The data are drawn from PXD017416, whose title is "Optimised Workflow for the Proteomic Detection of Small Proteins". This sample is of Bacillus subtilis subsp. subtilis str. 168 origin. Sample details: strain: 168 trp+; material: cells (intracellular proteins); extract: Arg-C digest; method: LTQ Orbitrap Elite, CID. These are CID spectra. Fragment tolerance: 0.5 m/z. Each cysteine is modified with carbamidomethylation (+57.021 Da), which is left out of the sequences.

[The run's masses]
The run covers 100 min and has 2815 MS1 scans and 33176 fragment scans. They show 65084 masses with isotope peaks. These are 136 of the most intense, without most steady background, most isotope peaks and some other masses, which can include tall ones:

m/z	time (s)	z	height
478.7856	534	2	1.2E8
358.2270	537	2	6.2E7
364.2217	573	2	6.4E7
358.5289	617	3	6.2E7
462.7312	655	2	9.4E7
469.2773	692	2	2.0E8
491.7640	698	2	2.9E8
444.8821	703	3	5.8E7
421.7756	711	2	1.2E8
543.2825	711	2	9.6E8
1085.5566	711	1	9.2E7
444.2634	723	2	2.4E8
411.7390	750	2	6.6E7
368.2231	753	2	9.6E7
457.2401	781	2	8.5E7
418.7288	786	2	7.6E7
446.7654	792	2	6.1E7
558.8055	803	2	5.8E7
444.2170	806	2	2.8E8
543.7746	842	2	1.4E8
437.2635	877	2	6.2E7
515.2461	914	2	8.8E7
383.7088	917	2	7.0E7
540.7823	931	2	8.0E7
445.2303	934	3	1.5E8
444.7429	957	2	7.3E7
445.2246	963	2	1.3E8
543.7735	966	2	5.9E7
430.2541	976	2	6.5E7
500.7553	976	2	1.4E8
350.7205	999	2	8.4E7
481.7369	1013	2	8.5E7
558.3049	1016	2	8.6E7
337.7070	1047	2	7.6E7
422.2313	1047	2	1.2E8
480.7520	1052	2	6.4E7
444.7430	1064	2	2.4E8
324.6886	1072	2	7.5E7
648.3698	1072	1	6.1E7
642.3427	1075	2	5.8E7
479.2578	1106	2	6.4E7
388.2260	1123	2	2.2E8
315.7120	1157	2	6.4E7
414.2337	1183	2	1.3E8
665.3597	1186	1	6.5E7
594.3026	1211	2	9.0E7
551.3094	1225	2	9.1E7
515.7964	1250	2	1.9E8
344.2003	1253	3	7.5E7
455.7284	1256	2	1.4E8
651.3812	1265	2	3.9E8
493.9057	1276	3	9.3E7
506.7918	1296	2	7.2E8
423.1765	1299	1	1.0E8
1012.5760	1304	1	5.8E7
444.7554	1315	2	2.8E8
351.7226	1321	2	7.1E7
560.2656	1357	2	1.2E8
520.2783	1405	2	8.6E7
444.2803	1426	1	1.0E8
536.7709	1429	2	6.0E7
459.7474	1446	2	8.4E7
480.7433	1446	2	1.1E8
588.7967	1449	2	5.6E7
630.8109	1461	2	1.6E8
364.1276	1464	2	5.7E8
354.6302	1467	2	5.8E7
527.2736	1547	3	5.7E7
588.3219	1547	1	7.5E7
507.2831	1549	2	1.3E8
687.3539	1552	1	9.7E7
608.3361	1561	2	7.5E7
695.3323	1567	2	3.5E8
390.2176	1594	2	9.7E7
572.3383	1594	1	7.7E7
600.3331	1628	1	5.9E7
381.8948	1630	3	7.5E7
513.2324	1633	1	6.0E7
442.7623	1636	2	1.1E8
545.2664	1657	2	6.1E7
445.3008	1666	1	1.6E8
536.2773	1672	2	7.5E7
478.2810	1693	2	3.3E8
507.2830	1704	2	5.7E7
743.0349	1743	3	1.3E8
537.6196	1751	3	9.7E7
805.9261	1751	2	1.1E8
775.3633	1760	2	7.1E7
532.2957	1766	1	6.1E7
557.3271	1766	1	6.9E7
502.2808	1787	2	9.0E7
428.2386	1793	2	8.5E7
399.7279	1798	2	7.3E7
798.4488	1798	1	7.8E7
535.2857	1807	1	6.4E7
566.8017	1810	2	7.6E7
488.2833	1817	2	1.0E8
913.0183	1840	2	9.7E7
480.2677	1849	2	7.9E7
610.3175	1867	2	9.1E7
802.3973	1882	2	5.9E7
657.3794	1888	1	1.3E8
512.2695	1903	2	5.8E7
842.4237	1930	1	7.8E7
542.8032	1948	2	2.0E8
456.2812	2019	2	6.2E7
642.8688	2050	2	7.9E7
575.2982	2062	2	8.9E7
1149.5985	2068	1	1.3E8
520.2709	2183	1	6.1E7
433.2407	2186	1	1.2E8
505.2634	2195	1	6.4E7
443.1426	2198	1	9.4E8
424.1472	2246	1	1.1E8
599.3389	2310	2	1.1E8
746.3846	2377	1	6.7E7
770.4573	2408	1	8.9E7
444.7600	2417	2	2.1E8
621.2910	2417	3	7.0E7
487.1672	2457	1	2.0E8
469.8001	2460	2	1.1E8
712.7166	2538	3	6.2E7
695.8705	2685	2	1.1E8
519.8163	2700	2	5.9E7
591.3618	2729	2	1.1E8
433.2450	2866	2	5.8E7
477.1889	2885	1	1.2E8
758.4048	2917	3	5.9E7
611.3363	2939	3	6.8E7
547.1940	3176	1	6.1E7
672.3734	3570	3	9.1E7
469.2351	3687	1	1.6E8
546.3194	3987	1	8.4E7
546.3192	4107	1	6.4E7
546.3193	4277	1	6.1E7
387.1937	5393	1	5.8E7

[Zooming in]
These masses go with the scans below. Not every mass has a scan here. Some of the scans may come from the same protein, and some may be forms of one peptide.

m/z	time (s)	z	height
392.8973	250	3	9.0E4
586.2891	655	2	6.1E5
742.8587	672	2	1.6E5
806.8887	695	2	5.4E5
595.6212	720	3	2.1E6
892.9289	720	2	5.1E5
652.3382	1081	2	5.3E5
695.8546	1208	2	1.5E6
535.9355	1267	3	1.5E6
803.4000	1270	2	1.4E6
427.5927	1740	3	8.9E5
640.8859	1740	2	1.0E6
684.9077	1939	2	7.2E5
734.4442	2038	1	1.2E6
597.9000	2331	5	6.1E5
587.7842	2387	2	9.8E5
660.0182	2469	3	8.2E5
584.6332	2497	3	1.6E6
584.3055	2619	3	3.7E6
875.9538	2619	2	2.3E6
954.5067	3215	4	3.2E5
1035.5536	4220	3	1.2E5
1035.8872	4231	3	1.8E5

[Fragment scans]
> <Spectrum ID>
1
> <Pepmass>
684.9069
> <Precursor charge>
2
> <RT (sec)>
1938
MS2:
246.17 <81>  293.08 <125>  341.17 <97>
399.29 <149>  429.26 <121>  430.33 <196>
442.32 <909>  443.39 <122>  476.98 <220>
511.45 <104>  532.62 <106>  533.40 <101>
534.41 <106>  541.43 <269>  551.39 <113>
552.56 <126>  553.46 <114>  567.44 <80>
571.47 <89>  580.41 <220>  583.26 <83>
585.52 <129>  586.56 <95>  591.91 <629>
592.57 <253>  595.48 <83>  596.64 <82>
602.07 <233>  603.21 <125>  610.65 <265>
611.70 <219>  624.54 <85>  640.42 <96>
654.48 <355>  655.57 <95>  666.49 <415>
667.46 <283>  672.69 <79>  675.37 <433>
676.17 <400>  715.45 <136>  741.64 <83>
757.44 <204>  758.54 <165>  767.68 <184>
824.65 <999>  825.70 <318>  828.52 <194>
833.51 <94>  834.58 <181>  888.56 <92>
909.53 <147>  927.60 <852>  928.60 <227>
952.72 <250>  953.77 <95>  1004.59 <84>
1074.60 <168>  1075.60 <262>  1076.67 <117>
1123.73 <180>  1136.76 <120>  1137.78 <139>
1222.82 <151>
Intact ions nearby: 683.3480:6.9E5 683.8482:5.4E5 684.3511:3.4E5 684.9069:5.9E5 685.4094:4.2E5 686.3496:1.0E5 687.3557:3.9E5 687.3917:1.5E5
Peptide candidates:
  ADTEKGLLVPVVK: confident, 99%
Assigned peaks: 246.17 is y2; 442.32 is y4; 541.43 is y5; 654.48 is y6; 767.68 is y7; 824.65 is y8; 952.72 is y9; 476.98 is y9++; 591.91 is y11++; 715.45 is b7; 828.52 is b8; 927.60 is b9; 1123.73 is b11; 1222.82 is b12; 399.29 is b4-H2O; 909.53 is b9-H2O; 443.39 is y4 13C; 655.57 is y6 13C; 825.70 is y8 13C; 928.60 is b9 13C; 953.77 is y9 13C

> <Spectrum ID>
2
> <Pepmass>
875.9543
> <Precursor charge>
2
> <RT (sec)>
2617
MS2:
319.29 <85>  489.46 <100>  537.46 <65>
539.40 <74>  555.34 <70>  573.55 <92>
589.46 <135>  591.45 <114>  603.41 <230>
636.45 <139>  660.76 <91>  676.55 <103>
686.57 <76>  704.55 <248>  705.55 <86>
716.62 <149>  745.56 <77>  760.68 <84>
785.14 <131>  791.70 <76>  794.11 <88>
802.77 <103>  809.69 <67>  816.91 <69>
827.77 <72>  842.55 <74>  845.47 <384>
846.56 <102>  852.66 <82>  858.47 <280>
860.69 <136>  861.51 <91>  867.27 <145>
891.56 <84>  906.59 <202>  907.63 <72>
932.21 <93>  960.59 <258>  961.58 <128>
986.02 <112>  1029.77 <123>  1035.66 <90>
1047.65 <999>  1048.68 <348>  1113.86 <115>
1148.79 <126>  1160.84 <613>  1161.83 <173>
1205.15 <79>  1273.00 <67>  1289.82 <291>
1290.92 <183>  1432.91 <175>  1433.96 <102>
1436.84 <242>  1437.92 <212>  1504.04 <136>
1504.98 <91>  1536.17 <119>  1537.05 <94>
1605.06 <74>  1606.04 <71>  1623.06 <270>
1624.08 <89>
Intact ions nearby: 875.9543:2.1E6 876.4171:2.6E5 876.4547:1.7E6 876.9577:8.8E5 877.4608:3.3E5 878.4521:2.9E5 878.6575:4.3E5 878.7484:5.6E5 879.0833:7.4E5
Peptide candidates:
  KSVFEISDEINGLATK: probable, 90%
Assigned peaks: 319.29 is y3; 489.46 is y5; 603.41 is y6; 716.62 is y7; 845.47 is y8; 960.59 is y9; 1047.65 is y10; 1160.84 is y11; 1289.82 is y12; 1436.84 is y13; 1623.06 is y15; 591.45 is b5; 704.55 is b6; 791.70 is b7; 906.59 is b8; 1035.66 is b9; 1148.79 is b10; 1432.91 is b13; 1504.04 is b14; 827.77 is y8-H2O; 573.55 is b5-H2O; 686.57 is b6-H2O; 676.55 is a6; 867.27 is precursor-H2O++; 705.55 is b6 13C; 846.56 is y8 13C; 907.63 is b8 13C; 961.58 is y9 13C; 1048.68 is y10 13C; 1161.83 is y11 13C; 1290.92 is y12 13C; 1433.96 is b13 13C; 1437.92 is y13 13C; 1504.98 is b14 13C; 1624.08 is y15 13C

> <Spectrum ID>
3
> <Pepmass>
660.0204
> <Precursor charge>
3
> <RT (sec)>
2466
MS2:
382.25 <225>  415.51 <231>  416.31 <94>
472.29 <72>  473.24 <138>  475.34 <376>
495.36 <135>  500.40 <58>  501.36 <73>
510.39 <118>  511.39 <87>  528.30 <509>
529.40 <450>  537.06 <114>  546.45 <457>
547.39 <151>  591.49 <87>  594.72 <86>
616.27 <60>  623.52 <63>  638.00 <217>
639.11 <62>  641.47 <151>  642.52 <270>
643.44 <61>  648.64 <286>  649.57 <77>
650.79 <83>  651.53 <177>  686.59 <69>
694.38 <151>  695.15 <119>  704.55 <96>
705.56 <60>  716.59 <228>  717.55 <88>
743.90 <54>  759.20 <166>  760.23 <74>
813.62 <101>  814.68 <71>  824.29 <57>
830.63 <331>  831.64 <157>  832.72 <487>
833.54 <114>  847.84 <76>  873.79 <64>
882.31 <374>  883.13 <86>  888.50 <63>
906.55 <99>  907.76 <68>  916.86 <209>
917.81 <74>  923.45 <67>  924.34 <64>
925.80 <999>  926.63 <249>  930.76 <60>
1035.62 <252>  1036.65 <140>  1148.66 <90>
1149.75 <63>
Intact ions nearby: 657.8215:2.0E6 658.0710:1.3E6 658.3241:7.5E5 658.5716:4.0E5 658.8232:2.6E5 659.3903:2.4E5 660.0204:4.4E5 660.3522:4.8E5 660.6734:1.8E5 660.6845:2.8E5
Compared with scan 2, this peptide measures about 227.15 Da heavier. Shared peaks include scan 2's b5, b6, b8, b9 and b10. Moved by the same mass: scan 2's y3 to 546.45 (y5 here), y5 to 716.59 (y7 here), y6 to 830.63 (y8 here).
Peptide candidates:
  KSVFEISDEINGLATKAR: confident, 99%
Assigned peaks: 475.34 is y4; 546.45 is y5; 716.59 is y7; 830.63 is y8; 472.29 is y9++; 537.06 is y10++; 594.72 is y11++; 638.00 is y12++; 694.38 is y13++; 759.20 is y14++; 832.72 is y15++; 882.31 is y16++; 925.80 is y17++; 591.49 is b5; 704.55 is b6; 906.55 is b8; 1035.62 is b9; 1148.66 is b10; 641.47 is y6-H2O; 642.52 is y6-NH3; 888.50 is b8-H2O; 651.53 is b12-H2O++; 547.39 is y5 13C; 643.44 is y6-NH3 13C; 717.55 is y7 13C; 831.64 is y8 13C; 1036.65 is b9 13C; 1149.75 is b10 13C

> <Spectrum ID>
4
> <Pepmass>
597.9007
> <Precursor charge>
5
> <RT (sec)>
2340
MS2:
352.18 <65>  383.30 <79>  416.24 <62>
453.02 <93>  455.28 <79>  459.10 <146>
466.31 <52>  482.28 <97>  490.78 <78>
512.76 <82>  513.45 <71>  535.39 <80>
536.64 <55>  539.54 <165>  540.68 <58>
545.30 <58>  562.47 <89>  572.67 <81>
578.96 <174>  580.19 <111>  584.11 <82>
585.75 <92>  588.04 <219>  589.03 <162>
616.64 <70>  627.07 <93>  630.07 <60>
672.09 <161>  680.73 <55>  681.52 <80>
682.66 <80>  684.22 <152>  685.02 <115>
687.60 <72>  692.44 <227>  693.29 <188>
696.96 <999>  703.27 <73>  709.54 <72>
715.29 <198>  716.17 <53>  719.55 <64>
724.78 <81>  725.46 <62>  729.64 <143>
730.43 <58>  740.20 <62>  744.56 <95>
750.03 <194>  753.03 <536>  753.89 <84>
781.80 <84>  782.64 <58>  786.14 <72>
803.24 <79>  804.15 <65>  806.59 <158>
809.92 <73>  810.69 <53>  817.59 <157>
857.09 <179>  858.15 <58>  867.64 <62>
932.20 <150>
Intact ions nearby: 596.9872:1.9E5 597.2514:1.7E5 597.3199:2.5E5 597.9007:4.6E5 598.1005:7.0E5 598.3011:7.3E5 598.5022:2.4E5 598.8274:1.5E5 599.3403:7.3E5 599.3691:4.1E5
Peptide candidates:
  AMVNSKHTAPHVTLMDEVDVTNLVAHR: confident, 99%
Assigned peaks: 383.30 is y3; 482.28 is y4; 709.54 is y6; 562.47 is y10++; 627.07 is y11++; 750.03 is y13++; 806.59 is y14++; 857.09 is y15++; 416.24 is b4; 588.04 is b11++; 744.56 is b14++; 809.92 is b15++; 867.64 is b16++; 932.20 is b17++

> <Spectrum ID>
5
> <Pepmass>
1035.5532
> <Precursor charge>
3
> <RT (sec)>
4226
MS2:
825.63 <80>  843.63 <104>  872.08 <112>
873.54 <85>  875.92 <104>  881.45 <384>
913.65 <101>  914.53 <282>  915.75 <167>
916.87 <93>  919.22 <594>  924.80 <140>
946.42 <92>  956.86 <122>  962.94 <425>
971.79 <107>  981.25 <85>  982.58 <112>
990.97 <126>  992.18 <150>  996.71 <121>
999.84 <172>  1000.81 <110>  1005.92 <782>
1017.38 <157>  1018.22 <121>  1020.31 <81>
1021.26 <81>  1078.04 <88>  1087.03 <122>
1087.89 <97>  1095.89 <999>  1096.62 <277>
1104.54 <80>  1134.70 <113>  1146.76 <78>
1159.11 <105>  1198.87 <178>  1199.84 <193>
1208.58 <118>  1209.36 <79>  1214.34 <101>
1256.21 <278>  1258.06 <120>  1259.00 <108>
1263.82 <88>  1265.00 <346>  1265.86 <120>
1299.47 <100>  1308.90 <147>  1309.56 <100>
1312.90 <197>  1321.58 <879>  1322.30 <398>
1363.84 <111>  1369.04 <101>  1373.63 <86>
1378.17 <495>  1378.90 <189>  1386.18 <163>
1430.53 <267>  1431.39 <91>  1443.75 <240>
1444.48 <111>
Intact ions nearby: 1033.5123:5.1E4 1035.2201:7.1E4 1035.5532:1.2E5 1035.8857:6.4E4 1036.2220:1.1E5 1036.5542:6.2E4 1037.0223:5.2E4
Peptide candidates:
  MIDGATAQNALN[Deamidated]HIKRLLNDPQLILMEA: unlikely, 25%
  MIDGATAQN[Deamidated]ALNHIKRLLNDPQLILMEA: unlikely, 25%
  MIDGATAQNALNHIKRLLN[Deamidated]DPQLILMEA: unlikely, 25%
  MIDGATAQNALNHIKRLLNDPQLILMEA selected as M+1: unlikely, 5%
Assigned peaks for the leading candidate: 914.53 is y8; 1159.11 is y20++; 1095.89 is b20++; 1208.58 is b22++; 1265.00 is b23++; 881.45 is b24+++; 1378.17 is b25++; 919.22 is b25+++; 1443.75 is b26++; 962.94 is b26+++; 1005.92 is b27+++; 1321.58 is b24++ or b13-NH3

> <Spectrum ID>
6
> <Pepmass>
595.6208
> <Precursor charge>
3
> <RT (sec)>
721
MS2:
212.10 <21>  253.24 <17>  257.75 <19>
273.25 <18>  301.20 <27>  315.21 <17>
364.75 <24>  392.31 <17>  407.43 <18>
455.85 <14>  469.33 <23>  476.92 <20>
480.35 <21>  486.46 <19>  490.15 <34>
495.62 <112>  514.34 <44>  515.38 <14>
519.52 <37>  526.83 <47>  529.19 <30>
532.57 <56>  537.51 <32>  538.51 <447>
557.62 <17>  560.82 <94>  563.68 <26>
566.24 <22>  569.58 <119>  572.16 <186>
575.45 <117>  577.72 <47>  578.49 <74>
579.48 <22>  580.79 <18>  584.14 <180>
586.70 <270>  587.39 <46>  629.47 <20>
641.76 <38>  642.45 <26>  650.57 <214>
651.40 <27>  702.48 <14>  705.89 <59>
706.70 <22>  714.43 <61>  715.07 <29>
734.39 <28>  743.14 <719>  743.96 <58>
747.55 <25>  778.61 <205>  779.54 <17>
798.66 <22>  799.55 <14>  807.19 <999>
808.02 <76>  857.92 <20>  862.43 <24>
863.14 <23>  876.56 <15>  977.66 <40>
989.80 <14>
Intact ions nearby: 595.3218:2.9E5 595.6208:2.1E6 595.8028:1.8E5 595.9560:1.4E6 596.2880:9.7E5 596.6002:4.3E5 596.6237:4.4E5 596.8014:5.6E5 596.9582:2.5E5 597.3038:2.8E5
Peptide candidates:
  ATGAGQQDQAEVDPNKR: confident, 99%
Assigned peaks: 514.34 is y4; 629.47 is y5; 586.70 is y10++; 650.57 is y11++; 714.43 is y12++; 743.14 is y13++; 495.62 is y13+++; 778.61 is y14++; 807.19 is y15++; 538.51 is y15+++; 572.16 is y16+++; 301.20 is b4; 212.10 is b3-H2O; 569.58 is b12-H2O++; 515.38 is y4 13C

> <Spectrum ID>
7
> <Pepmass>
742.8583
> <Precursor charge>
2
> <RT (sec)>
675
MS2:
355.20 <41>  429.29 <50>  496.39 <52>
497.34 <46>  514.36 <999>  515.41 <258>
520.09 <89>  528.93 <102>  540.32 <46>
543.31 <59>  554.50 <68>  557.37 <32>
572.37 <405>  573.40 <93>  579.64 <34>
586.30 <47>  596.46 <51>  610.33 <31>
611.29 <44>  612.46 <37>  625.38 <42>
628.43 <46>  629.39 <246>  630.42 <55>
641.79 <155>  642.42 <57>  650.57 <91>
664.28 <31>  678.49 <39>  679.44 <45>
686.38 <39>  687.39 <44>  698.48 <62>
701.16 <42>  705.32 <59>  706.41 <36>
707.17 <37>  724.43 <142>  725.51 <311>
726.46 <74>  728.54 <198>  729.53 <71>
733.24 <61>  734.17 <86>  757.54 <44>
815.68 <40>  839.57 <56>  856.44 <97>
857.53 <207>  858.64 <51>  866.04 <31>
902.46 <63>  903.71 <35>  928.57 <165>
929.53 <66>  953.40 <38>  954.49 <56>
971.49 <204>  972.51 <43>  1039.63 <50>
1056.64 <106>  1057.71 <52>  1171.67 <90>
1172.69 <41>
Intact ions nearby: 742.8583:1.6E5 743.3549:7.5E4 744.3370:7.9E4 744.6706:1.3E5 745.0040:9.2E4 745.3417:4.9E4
Relative to scan 6, this peptide measures about 300.14 Da lighter. The peaks in common include that scan's y4, y5 and y11++.
Peptide candidates:
  GQQDQAEVDPNKR: confident, 99%
Assigned peaks: 514.36 is y4; 629.39 is y5; 728.54 is y6; 857.53 is y7; 928.57 is y8; 1056.64 is y9; 528.93 is y9++; 1171.67 is y10; 650.57 is y11++; 429.29 is b4; 557.37 is b5; 628.43 is b6; 856.44 is b8; 971.49 is b9; 496.39 is y4-H2O; 1039.63 is y9-NH3; 520.09 is y9-H2O++; 540.32 is b5-NH3; 610.33 is b6-H2O; 611.29 is b6-NH3; 953.40 is b9-H2O; 954.49 is b9-NH3; 734.17 is precursor-H2O++; 515.41 is y4 13C; 630.42 is y5 13C; 729.53 is y6 13C; 858.64 is y7 13C; 929.53 is y8 13C; 972.51 is b9 13C; 1057.71 is y9 13C; 1172.69 is y10 13C

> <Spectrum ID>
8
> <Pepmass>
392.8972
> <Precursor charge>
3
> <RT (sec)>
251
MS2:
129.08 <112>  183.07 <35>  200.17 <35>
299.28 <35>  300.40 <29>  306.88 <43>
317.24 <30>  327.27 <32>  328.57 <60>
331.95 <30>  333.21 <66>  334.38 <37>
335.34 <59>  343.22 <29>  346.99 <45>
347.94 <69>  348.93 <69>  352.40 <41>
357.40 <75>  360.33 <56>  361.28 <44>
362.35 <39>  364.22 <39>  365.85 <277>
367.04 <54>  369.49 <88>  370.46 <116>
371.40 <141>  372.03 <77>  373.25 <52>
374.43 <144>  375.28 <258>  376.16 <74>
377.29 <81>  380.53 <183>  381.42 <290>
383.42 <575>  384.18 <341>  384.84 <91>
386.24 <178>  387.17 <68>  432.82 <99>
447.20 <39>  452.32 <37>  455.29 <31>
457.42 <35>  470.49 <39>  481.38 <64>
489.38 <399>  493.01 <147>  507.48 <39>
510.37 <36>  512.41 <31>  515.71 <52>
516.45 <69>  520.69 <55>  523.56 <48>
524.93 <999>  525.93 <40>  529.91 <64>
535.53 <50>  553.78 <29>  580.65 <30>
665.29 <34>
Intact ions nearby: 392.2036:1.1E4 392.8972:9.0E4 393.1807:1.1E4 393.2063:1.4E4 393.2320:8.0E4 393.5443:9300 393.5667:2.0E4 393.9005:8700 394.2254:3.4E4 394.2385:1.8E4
Peptide candidates:
  KAIAKAM[Oxidation]VNSK: probable, 90%
Assigned peaks: 447.20 is y4; 665.29 is y6; 432.82 is y8++; 489.38 is y9++; 524.93 is y10++; 200.17 is b2; 512.41 is b5; 365.85 is b7++; 129.08 is y1-H2O

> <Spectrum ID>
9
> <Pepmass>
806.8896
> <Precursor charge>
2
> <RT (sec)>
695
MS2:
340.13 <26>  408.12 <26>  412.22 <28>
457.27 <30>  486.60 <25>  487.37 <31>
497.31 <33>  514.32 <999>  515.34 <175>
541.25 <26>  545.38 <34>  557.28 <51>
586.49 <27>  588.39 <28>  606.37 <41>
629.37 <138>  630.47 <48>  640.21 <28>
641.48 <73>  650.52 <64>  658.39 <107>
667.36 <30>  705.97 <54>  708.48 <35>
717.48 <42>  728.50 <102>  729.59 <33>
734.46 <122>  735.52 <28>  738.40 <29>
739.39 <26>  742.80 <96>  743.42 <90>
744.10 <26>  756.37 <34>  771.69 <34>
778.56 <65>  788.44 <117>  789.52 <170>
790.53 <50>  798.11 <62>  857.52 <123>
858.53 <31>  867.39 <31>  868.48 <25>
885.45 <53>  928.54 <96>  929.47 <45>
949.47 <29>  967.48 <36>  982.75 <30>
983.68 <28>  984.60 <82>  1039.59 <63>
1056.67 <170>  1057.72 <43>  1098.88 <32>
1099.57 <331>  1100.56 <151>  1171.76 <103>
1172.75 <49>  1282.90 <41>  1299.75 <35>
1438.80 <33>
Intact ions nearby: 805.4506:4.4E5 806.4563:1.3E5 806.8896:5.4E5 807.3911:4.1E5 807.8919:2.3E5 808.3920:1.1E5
Against scan 7, this peptide measures about 128.06 Da heavier. The peaks in common include that scan's y4, y5, y6, y7, y8, y9, y10 and y11++. Shifted by that mass: that scan's b4 to 557.28 (b6 here), b6 to 756.37 (b8 here), b8 to 984.60 (b10 here), b9 to 1099.57 (b11 here).
Peptide candidates:
  GAGQQDQAEVDPNKR: confident, 99%
Assigned peaks: 514.32 is y4; 629.37 is y5; 728.50 is y6; 857.52 is y7; 928.54 is y8; 1056.67 is y9; 1171.76 is y10; 586.49 is y10++; 1299.75 is y11; 650.52 is y11++; 742.80 is y13++; 778.56 is y14++; 557.28 is b6; 756.37 is b8; 885.45 is b9; 984.60 is b10; 1099.57 is b11; 1438.80 is b14; 497.31 is y4-NH3; 1039.59 is y9-NH3; 667.36 is b7-H2O; 738.40 is b8-H2O; 867.39 is b9-H2O; 967.48 is b10-NH3; 798.11 is precursor-H2O++; 515.34 is y4 13C; 630.47 is y5 13C; 729.59 is y6 13C; 858.53 is y7 13C; 929.47 is y8 13C; 1057.72 is y9 13C; 1100.56 is b11 13C; 1172.75 is y10 13C

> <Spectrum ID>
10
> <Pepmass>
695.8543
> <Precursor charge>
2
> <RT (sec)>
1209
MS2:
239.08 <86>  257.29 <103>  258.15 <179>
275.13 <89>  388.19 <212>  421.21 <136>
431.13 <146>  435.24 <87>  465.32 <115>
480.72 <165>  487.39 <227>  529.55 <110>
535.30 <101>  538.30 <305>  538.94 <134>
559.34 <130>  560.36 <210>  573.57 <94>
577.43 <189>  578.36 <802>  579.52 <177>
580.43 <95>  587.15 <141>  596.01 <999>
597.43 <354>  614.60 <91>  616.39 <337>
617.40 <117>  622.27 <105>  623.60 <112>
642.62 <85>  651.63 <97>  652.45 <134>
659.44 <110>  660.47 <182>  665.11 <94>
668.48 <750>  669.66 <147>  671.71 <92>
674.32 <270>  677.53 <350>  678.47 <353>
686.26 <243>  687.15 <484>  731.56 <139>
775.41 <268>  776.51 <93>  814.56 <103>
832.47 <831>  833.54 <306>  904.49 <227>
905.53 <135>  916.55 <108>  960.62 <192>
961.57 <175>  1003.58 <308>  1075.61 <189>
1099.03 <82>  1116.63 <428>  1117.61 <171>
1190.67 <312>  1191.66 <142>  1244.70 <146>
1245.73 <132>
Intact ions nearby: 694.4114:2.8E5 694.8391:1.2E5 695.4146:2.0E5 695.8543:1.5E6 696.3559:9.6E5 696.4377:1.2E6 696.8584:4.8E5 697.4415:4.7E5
Peptide candidates:
  SIDDKTDEVIQK: confident, 99%
Assigned peaks: 275.13 is y2; 487.39 is y4; 616.39 is y5; 731.56 is y6; 832.47 is y7; 960.62 is y8; 1075.61 is y9; 538.30 is y9++; 1190.67 is y10; 596.01 is y10++; 652.45 is y11++; 431.13 is b4; 559.34 is b5; 660.47 is b6; 775.41 is b7; 904.49 is b8; 1003.58 is b9; 1116.63 is b10; 1244.70 is b11; 257.29 is y2-H2O; 388.19 is y3 or b7++; 687.15 is precursor-H2O++; 617.40 is y5 13C; 776.51 is b7 13C; 833.54 is y7 13C; 905.53 is b8 13C; 1117.61 is b10 13C; 1191.66 is y10 13C; 1245.73 is b11 13C

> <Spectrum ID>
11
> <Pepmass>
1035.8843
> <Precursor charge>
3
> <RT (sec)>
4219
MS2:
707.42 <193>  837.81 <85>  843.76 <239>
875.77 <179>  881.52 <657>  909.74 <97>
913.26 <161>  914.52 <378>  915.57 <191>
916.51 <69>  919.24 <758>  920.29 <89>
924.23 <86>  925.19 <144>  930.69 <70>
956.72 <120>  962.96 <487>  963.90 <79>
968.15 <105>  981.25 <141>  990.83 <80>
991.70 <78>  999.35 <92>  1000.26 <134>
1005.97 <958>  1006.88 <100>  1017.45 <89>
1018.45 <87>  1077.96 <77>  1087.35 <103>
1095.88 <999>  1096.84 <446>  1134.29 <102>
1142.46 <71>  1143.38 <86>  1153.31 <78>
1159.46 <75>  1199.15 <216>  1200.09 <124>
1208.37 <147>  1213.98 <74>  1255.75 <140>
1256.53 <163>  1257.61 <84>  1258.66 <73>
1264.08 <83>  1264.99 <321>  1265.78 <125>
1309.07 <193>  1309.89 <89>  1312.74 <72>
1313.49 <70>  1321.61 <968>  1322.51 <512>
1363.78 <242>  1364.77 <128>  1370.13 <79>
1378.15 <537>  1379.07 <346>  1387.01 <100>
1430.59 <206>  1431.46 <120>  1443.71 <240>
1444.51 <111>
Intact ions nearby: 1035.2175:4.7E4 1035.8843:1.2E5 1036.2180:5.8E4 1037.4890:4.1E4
Peptide candidates:
  MIDGATAQN[Deamidated]ALNHIKRLLNDPQLILMEA selected as M+1: unlikely, 35%
  MIDGATAQNALN[Deamidated]HIKRLLNDPQLILMEA selected as M+1: unlikely, 25%
  MIDGATAQNALNHIKRLLN[Deamidated]DPQLILMEA selected as M+1: unlikely, 15%
  MIDGATAQ[Deamidated]NALNHIKRLLNDPQLILMEA selected as M+1: unlikely, 5%
Assigned peaks for the leading candidate: 914.52 is y8; 1143.38 is y10; 1256.53 is y11; 1159.46 is y20++; 1309.07 is y23++; 925.19 is b17++; 1095.88 is b20++; 1264.99 is b23++; 1321.61 is b24++; 881.52 is b24+++; 1378.15 is b25++; 919.24 is b25+++; 1443.71 is b26++; 962.96 is b26+++; 1005.97 is b27+++; 1312.74 is b24-H2O++; 1087.35 is b11 or b20-H2O++; 915.57 is y8 13C; 1257.61 is y11 13C

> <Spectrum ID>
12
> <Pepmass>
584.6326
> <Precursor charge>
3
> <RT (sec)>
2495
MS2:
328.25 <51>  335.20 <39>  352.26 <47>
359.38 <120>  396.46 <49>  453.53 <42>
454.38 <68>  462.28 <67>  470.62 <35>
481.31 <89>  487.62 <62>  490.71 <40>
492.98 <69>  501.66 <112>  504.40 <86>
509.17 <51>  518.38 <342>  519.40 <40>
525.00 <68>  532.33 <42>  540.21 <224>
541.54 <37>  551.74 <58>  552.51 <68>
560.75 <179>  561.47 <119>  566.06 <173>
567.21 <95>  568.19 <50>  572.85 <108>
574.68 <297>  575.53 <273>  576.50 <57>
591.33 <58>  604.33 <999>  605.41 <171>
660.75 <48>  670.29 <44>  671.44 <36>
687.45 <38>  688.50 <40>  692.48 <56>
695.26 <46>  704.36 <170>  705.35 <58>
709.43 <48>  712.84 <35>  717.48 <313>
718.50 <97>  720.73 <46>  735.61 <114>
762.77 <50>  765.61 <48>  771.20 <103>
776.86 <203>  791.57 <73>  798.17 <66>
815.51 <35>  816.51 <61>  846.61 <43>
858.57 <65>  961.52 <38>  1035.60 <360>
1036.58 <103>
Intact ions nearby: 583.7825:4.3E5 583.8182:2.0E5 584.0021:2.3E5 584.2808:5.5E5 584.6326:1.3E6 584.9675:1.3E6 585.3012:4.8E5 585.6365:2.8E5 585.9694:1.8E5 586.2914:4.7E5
Relative to scan 2, the neutral mass is about 0.98 Da heavier. Recurring here: scan 2's b5, b6, b7 and b9.
Peptide candidates:
  KSVFEISDEIN[Deamidated]GLATK: likely, 80%
Assigned peaks: 604.33 is y6; 717.48 is y7; 359.38 is y7++; 846.61 is y8; 961.52 is y9; 481.31 is y9++; 525.00 is y10++; 462.28 is b4; 591.33 is b5; 704.36 is b6; 791.57 is b7; 1035.60 is b9; 518.38 is b9++; 574.68 is b10++; 687.45 is b6-NH3; 566.06 is b10-H2O++; 605.41 is y6 13C; 705.35 is b6 13C; 718.50 is y7 13C; 1036.58 is b9 13C

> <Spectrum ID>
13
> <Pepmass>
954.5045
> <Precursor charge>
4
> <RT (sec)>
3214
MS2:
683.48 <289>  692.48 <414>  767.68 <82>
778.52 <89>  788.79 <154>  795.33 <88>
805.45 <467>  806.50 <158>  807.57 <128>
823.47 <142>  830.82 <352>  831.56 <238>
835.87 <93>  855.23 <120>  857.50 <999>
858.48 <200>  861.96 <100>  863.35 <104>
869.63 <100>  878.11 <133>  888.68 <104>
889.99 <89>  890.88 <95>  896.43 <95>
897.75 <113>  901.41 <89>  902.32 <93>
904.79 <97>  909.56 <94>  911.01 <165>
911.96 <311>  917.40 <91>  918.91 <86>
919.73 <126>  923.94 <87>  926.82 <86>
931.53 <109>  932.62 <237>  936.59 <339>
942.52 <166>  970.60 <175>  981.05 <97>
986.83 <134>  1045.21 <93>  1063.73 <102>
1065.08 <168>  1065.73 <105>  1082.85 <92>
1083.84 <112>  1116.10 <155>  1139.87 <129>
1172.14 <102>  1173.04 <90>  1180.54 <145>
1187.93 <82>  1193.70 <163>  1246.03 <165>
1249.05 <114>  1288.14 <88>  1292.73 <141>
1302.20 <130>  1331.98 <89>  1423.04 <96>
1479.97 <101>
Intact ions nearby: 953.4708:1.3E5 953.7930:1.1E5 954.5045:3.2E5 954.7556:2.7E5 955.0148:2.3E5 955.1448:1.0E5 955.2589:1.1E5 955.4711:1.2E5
Peptide candidates:
  LAAPLNKQDFHMPIDSEQQINVIQIIPNQLETR selected as M+1: possible, 45%
  LAAPLNKQDFHMPIDSEQQIN[Deamidated]VIQIIPNQLETR: unlikely, 15%
  LAAPLNKQDFHMPIDSEQQ[Deamidated]INVIQIIPNQLETR: unlikely, 10%
  LAAPLN[Deamidated]KQDFHMPIDSEQQINVIQIIPNQLETR: unlikely, 5%
Assigned peaks for the leading candidate: 857.50 is y7; 970.60 is y8; 1082.85 is b19++; 830.82 is b22+++; 1302.20 is b23++; 1193.70 is y10-H2O; 889.99 is b16++ or y15++; 858.48 is y7 13C

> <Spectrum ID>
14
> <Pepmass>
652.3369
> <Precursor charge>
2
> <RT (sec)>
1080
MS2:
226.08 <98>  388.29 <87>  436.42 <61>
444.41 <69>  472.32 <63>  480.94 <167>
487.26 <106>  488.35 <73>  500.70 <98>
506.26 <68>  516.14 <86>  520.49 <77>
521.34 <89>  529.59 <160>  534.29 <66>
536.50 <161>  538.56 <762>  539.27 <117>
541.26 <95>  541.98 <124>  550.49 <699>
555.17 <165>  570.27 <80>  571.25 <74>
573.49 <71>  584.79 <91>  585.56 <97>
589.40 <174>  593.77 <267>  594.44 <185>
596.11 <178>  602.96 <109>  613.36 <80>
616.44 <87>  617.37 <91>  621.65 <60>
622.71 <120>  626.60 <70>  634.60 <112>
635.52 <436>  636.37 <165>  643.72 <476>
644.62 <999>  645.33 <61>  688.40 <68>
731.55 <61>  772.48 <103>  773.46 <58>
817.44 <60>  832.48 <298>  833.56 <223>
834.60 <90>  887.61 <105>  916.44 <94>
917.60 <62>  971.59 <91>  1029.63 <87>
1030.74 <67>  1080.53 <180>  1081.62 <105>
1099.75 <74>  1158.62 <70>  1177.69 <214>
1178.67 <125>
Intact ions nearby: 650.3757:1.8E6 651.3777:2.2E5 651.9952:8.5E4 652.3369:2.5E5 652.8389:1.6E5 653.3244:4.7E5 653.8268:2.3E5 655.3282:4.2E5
Relative to scan 10, this peptide measures about 87.03 Da lighter. Recurring here: scan 10's y4, y5, y6, y7, y9++ and y10++. Moved by the same mass: scan 10's b5 to 472.32 (b4 here), b6 to 573.49 (b5 here), b7 to 688.40 (b6 here), b8 to 817.44 (b7 here), b9 to 916.44 (b8 here).
Peptide candidates:
  IDDKTDEVIQK: confident, 99%
Assigned peaks: 388.29 is y3; 487.26 is y4; 616.44 is y5; 731.55 is y6; 832.48 is y7; 480.94 is y8++; 538.56 is y9++; 596.11 is y10++; 472.32 is b4; 573.49 is b5; 688.40 is b6; 817.44 is b7; 916.44 is b8; 1029.63 is b9; 555.17 is b5-H2O; 444.41 is a4; 643.72 is precursor-H2O++; 917.60 is b8 13C; 1030.74 is b9 13C

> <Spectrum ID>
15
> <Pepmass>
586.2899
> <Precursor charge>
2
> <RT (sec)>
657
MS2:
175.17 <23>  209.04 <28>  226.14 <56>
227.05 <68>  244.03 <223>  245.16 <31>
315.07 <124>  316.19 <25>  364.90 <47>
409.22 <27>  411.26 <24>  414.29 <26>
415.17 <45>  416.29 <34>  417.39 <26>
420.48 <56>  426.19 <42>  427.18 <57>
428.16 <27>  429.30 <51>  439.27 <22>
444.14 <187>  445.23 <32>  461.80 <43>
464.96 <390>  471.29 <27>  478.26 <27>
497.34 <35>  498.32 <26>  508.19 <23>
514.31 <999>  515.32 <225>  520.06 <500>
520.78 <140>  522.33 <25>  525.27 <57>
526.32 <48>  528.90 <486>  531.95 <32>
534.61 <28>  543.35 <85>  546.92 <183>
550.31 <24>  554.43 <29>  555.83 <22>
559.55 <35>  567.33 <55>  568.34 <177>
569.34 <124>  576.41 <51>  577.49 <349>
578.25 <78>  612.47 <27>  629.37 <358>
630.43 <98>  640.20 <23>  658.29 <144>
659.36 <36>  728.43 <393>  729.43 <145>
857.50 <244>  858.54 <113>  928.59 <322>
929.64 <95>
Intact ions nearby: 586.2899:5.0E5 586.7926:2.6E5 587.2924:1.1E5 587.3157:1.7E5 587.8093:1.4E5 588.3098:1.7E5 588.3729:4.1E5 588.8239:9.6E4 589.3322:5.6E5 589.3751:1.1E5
Relative to scan 7, the neutral mass is about 313.14 Da lighter. The peaks in common include scan 7's y4, y5, y6, y7, y8 and y9++. Shifted by that mass: that scan's b5 to 244.03 (b2 here), b6 to 315.07 (b3 here), b8 to 543.35 (b5 here), b9 to 658.29 (b6 here).
Peptide candidates:
  DQAEVDPNKR: confident, 99%
Assigned peaks: 175.17 is y1; 514.31 is y4; 629.37 is y5; 728.43 is y6; 857.50 is y7; 429.30 is y7++; 928.59 is y8; 464.96 is y8++; 528.90 is y9++; 244.03 is b2; 315.07 is b3; 444.14 is b4; 543.35 is b5; 658.29 is b6; 497.34 is y4-NH3; 226.14 is b2-H2O; 227.05 is b2-NH3; 426.19 is b4-H2O; 427.18 is b4-NH3; 525.27 is b5-H2O; 640.20 is b6-H2O; 577.49 is precursor-H2O++; 445.23 is b4 13C; 515.32 is y4 13C; 630.43 is y5 13C; 659.36 is b6 13C; 729.43 is y6 13C; 858.54 is y7 13C; 929.64 is y8 13C

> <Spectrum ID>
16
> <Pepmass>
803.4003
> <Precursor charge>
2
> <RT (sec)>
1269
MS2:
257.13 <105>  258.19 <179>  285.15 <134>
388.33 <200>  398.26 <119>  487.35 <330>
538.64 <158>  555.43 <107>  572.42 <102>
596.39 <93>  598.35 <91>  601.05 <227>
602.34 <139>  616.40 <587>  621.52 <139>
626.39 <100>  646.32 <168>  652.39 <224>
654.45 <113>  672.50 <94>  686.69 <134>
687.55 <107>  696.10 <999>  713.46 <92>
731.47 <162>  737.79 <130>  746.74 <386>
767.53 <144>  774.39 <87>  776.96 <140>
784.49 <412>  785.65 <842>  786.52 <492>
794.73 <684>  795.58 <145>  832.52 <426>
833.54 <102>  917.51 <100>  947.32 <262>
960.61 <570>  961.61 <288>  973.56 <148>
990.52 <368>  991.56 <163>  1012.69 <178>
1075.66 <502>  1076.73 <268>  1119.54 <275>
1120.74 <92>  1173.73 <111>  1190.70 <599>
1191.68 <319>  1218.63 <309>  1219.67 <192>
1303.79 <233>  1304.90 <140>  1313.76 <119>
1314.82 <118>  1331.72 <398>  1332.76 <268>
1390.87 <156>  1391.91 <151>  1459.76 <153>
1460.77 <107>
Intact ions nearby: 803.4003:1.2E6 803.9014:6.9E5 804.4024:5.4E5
Against scan 10, the neutral mass is about 215.09 Da heavier. The peaks in common include that scan's y5, y6, y7, y8, y9, y9++, y10 and y11++. Moved by the same mass: that scan's b4 to 646.32 (b6 here), b5 to 774.39 (b7 here), b7 to 990.52 (b9 here), b8 to 1119.54 (b10 here), b9 to 1218.63 (b11 here).
Peptide candidates:
  NTSIDDKTDEVIQK: confident, 99%
Assigned peaks: 388.33 is y3; 487.35 is y4; 616.40 is y5; 731.47 is y6; 832.52 is y7; 960.61 is y8; 1075.66 is y9; 538.64 is y9++; 1190.70 is y10; 1303.79 is y11; 652.39 is y11++; 1390.87 is y12; 696.10 is y12++; 746.74 is y13++; 646.32 is b6; 774.39 is b7; 990.52 is b9; 1119.54 is b10; 1218.63 is b11; 1331.72 is b12; 1459.76 is b13; 258.19 is y2-NH3; 713.46 is y6-H2O; 285.15 is b3-H2O; 398.26 is b4-H2O; 973.56 is b9-NH3; 1313.76 is b12-H2O; 794.73 is precursor-H2O++; 833.54 is y7 13C; 961.61 is y8 13C; 991.56 is b9 13C; 1076.73 is y9 13C; 1191.68 is y10 13C; 1219.67 is b11 13C; 1304.90 is y11 13C; 1314.82 is b12-H2O 13C; 1332.76 is b12 13C; 1391.91 is y12 13C; 1460.77 is b13 13C

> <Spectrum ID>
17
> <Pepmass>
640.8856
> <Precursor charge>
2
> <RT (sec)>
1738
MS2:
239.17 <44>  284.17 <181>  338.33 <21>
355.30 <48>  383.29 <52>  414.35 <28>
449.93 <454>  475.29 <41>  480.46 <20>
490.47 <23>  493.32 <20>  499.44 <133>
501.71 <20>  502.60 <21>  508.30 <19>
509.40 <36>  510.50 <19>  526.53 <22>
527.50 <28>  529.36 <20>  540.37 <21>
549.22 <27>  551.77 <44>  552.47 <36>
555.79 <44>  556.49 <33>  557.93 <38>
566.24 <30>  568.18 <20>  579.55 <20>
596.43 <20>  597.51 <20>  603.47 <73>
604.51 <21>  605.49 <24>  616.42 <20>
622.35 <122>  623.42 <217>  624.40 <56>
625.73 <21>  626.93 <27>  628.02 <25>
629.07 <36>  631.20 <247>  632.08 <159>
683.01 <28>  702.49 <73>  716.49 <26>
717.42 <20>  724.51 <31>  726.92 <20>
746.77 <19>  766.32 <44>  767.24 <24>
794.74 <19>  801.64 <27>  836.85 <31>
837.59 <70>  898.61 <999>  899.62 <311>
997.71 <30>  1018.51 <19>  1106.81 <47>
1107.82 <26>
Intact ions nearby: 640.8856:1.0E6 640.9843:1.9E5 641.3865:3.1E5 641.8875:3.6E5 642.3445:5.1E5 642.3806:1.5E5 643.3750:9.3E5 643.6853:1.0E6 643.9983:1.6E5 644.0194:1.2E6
Peptide candidates:
  GLLVPVVKNADR: confident, 98%
Assigned peaks: 475.29 is y4; 603.47 is y5; 702.49 is y6; 801.64 is y7; 898.61 is y8; 449.93 is y8++; 997.71 is y9; 499.44 is y9++; 284.17 is b3; 383.29 is b4; 480.46 is b5; 579.55 is b6; 1106.81 is b11; 355.30 is a4; 604.51 is y5 13C; 899.62 is y8 13C; 1107.82 is b11 13C

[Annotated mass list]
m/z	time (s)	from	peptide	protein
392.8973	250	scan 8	KAIAKAM[Oxidation]VNSK	pdhC
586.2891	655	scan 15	DQAEVDPNKR	pdhC
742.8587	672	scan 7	GQQDQAEVDPNKR	pdhC
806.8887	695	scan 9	GAGQQDQAEVDPNKR	pdhC
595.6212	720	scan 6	ATGAGQQDQAEVDPNKR	pdhC
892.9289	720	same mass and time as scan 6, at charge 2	ATGAGQQDQAEVDPNKR	pdhC
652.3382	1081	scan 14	IDDKTDEVIQK	pdhC
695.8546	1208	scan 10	SIDDKTDEVIQK	pdhC
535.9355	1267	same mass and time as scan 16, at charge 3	NTSIDDKTDEVIQK	pdhC
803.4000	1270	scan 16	NTSIDDKTDEVIQK	pdhC
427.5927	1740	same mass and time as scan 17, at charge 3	GLLVPVVKNADR	pdhC
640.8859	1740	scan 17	GLLVPVVKNADR	pdhC
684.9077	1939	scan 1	ADTEKGLLVPVVK	pdhC
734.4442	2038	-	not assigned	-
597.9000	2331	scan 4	AMVNSKHTAPHVTLMDEVDVTNLVAHR	pdhC
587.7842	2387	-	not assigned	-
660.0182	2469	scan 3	KSVFEISDEINGLATKAR	pdhC
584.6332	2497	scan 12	KSVFEISDEIN[Deamidated]GLATK (uncertain)	pdhC, if the peptide is right
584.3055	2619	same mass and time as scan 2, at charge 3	KSVFEISDEINGLATK	pdhC
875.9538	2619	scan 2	KSVFEISDEINGLATK	pdhC
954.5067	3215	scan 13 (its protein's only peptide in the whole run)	LAAPLNKQDFHMPIDSEQQINVIQIIPNQLETR selected as M+1 (only a guess)	adeC, if the peptide is right (rests on one peptide)
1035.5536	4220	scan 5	MIDGATAQNALN[Deamidated]HIKRLLNDPQLILMEA (only a guess)	pdhC, if the peptide is right
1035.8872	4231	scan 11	MIDGATAQN[Deamidated]ALNHIKRLLNDPQLILMEA selected as M+1 (uncertain)	pdhC

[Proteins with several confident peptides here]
- Scans 1, 2, 3, 4, 6, 7, 8, 9, 10, 11, 14, 15, 16 and 17: 14 peptides of Dihydrolipoyllysine-residue acetyltransferase component of pyruvate dehydrogenase complex (pdhC, P21883). These scans cover residues 123-139, 222-253, 288-301, 310-344 and 415-442 of its 442 residues. Scans 5 and 12 may belong here too.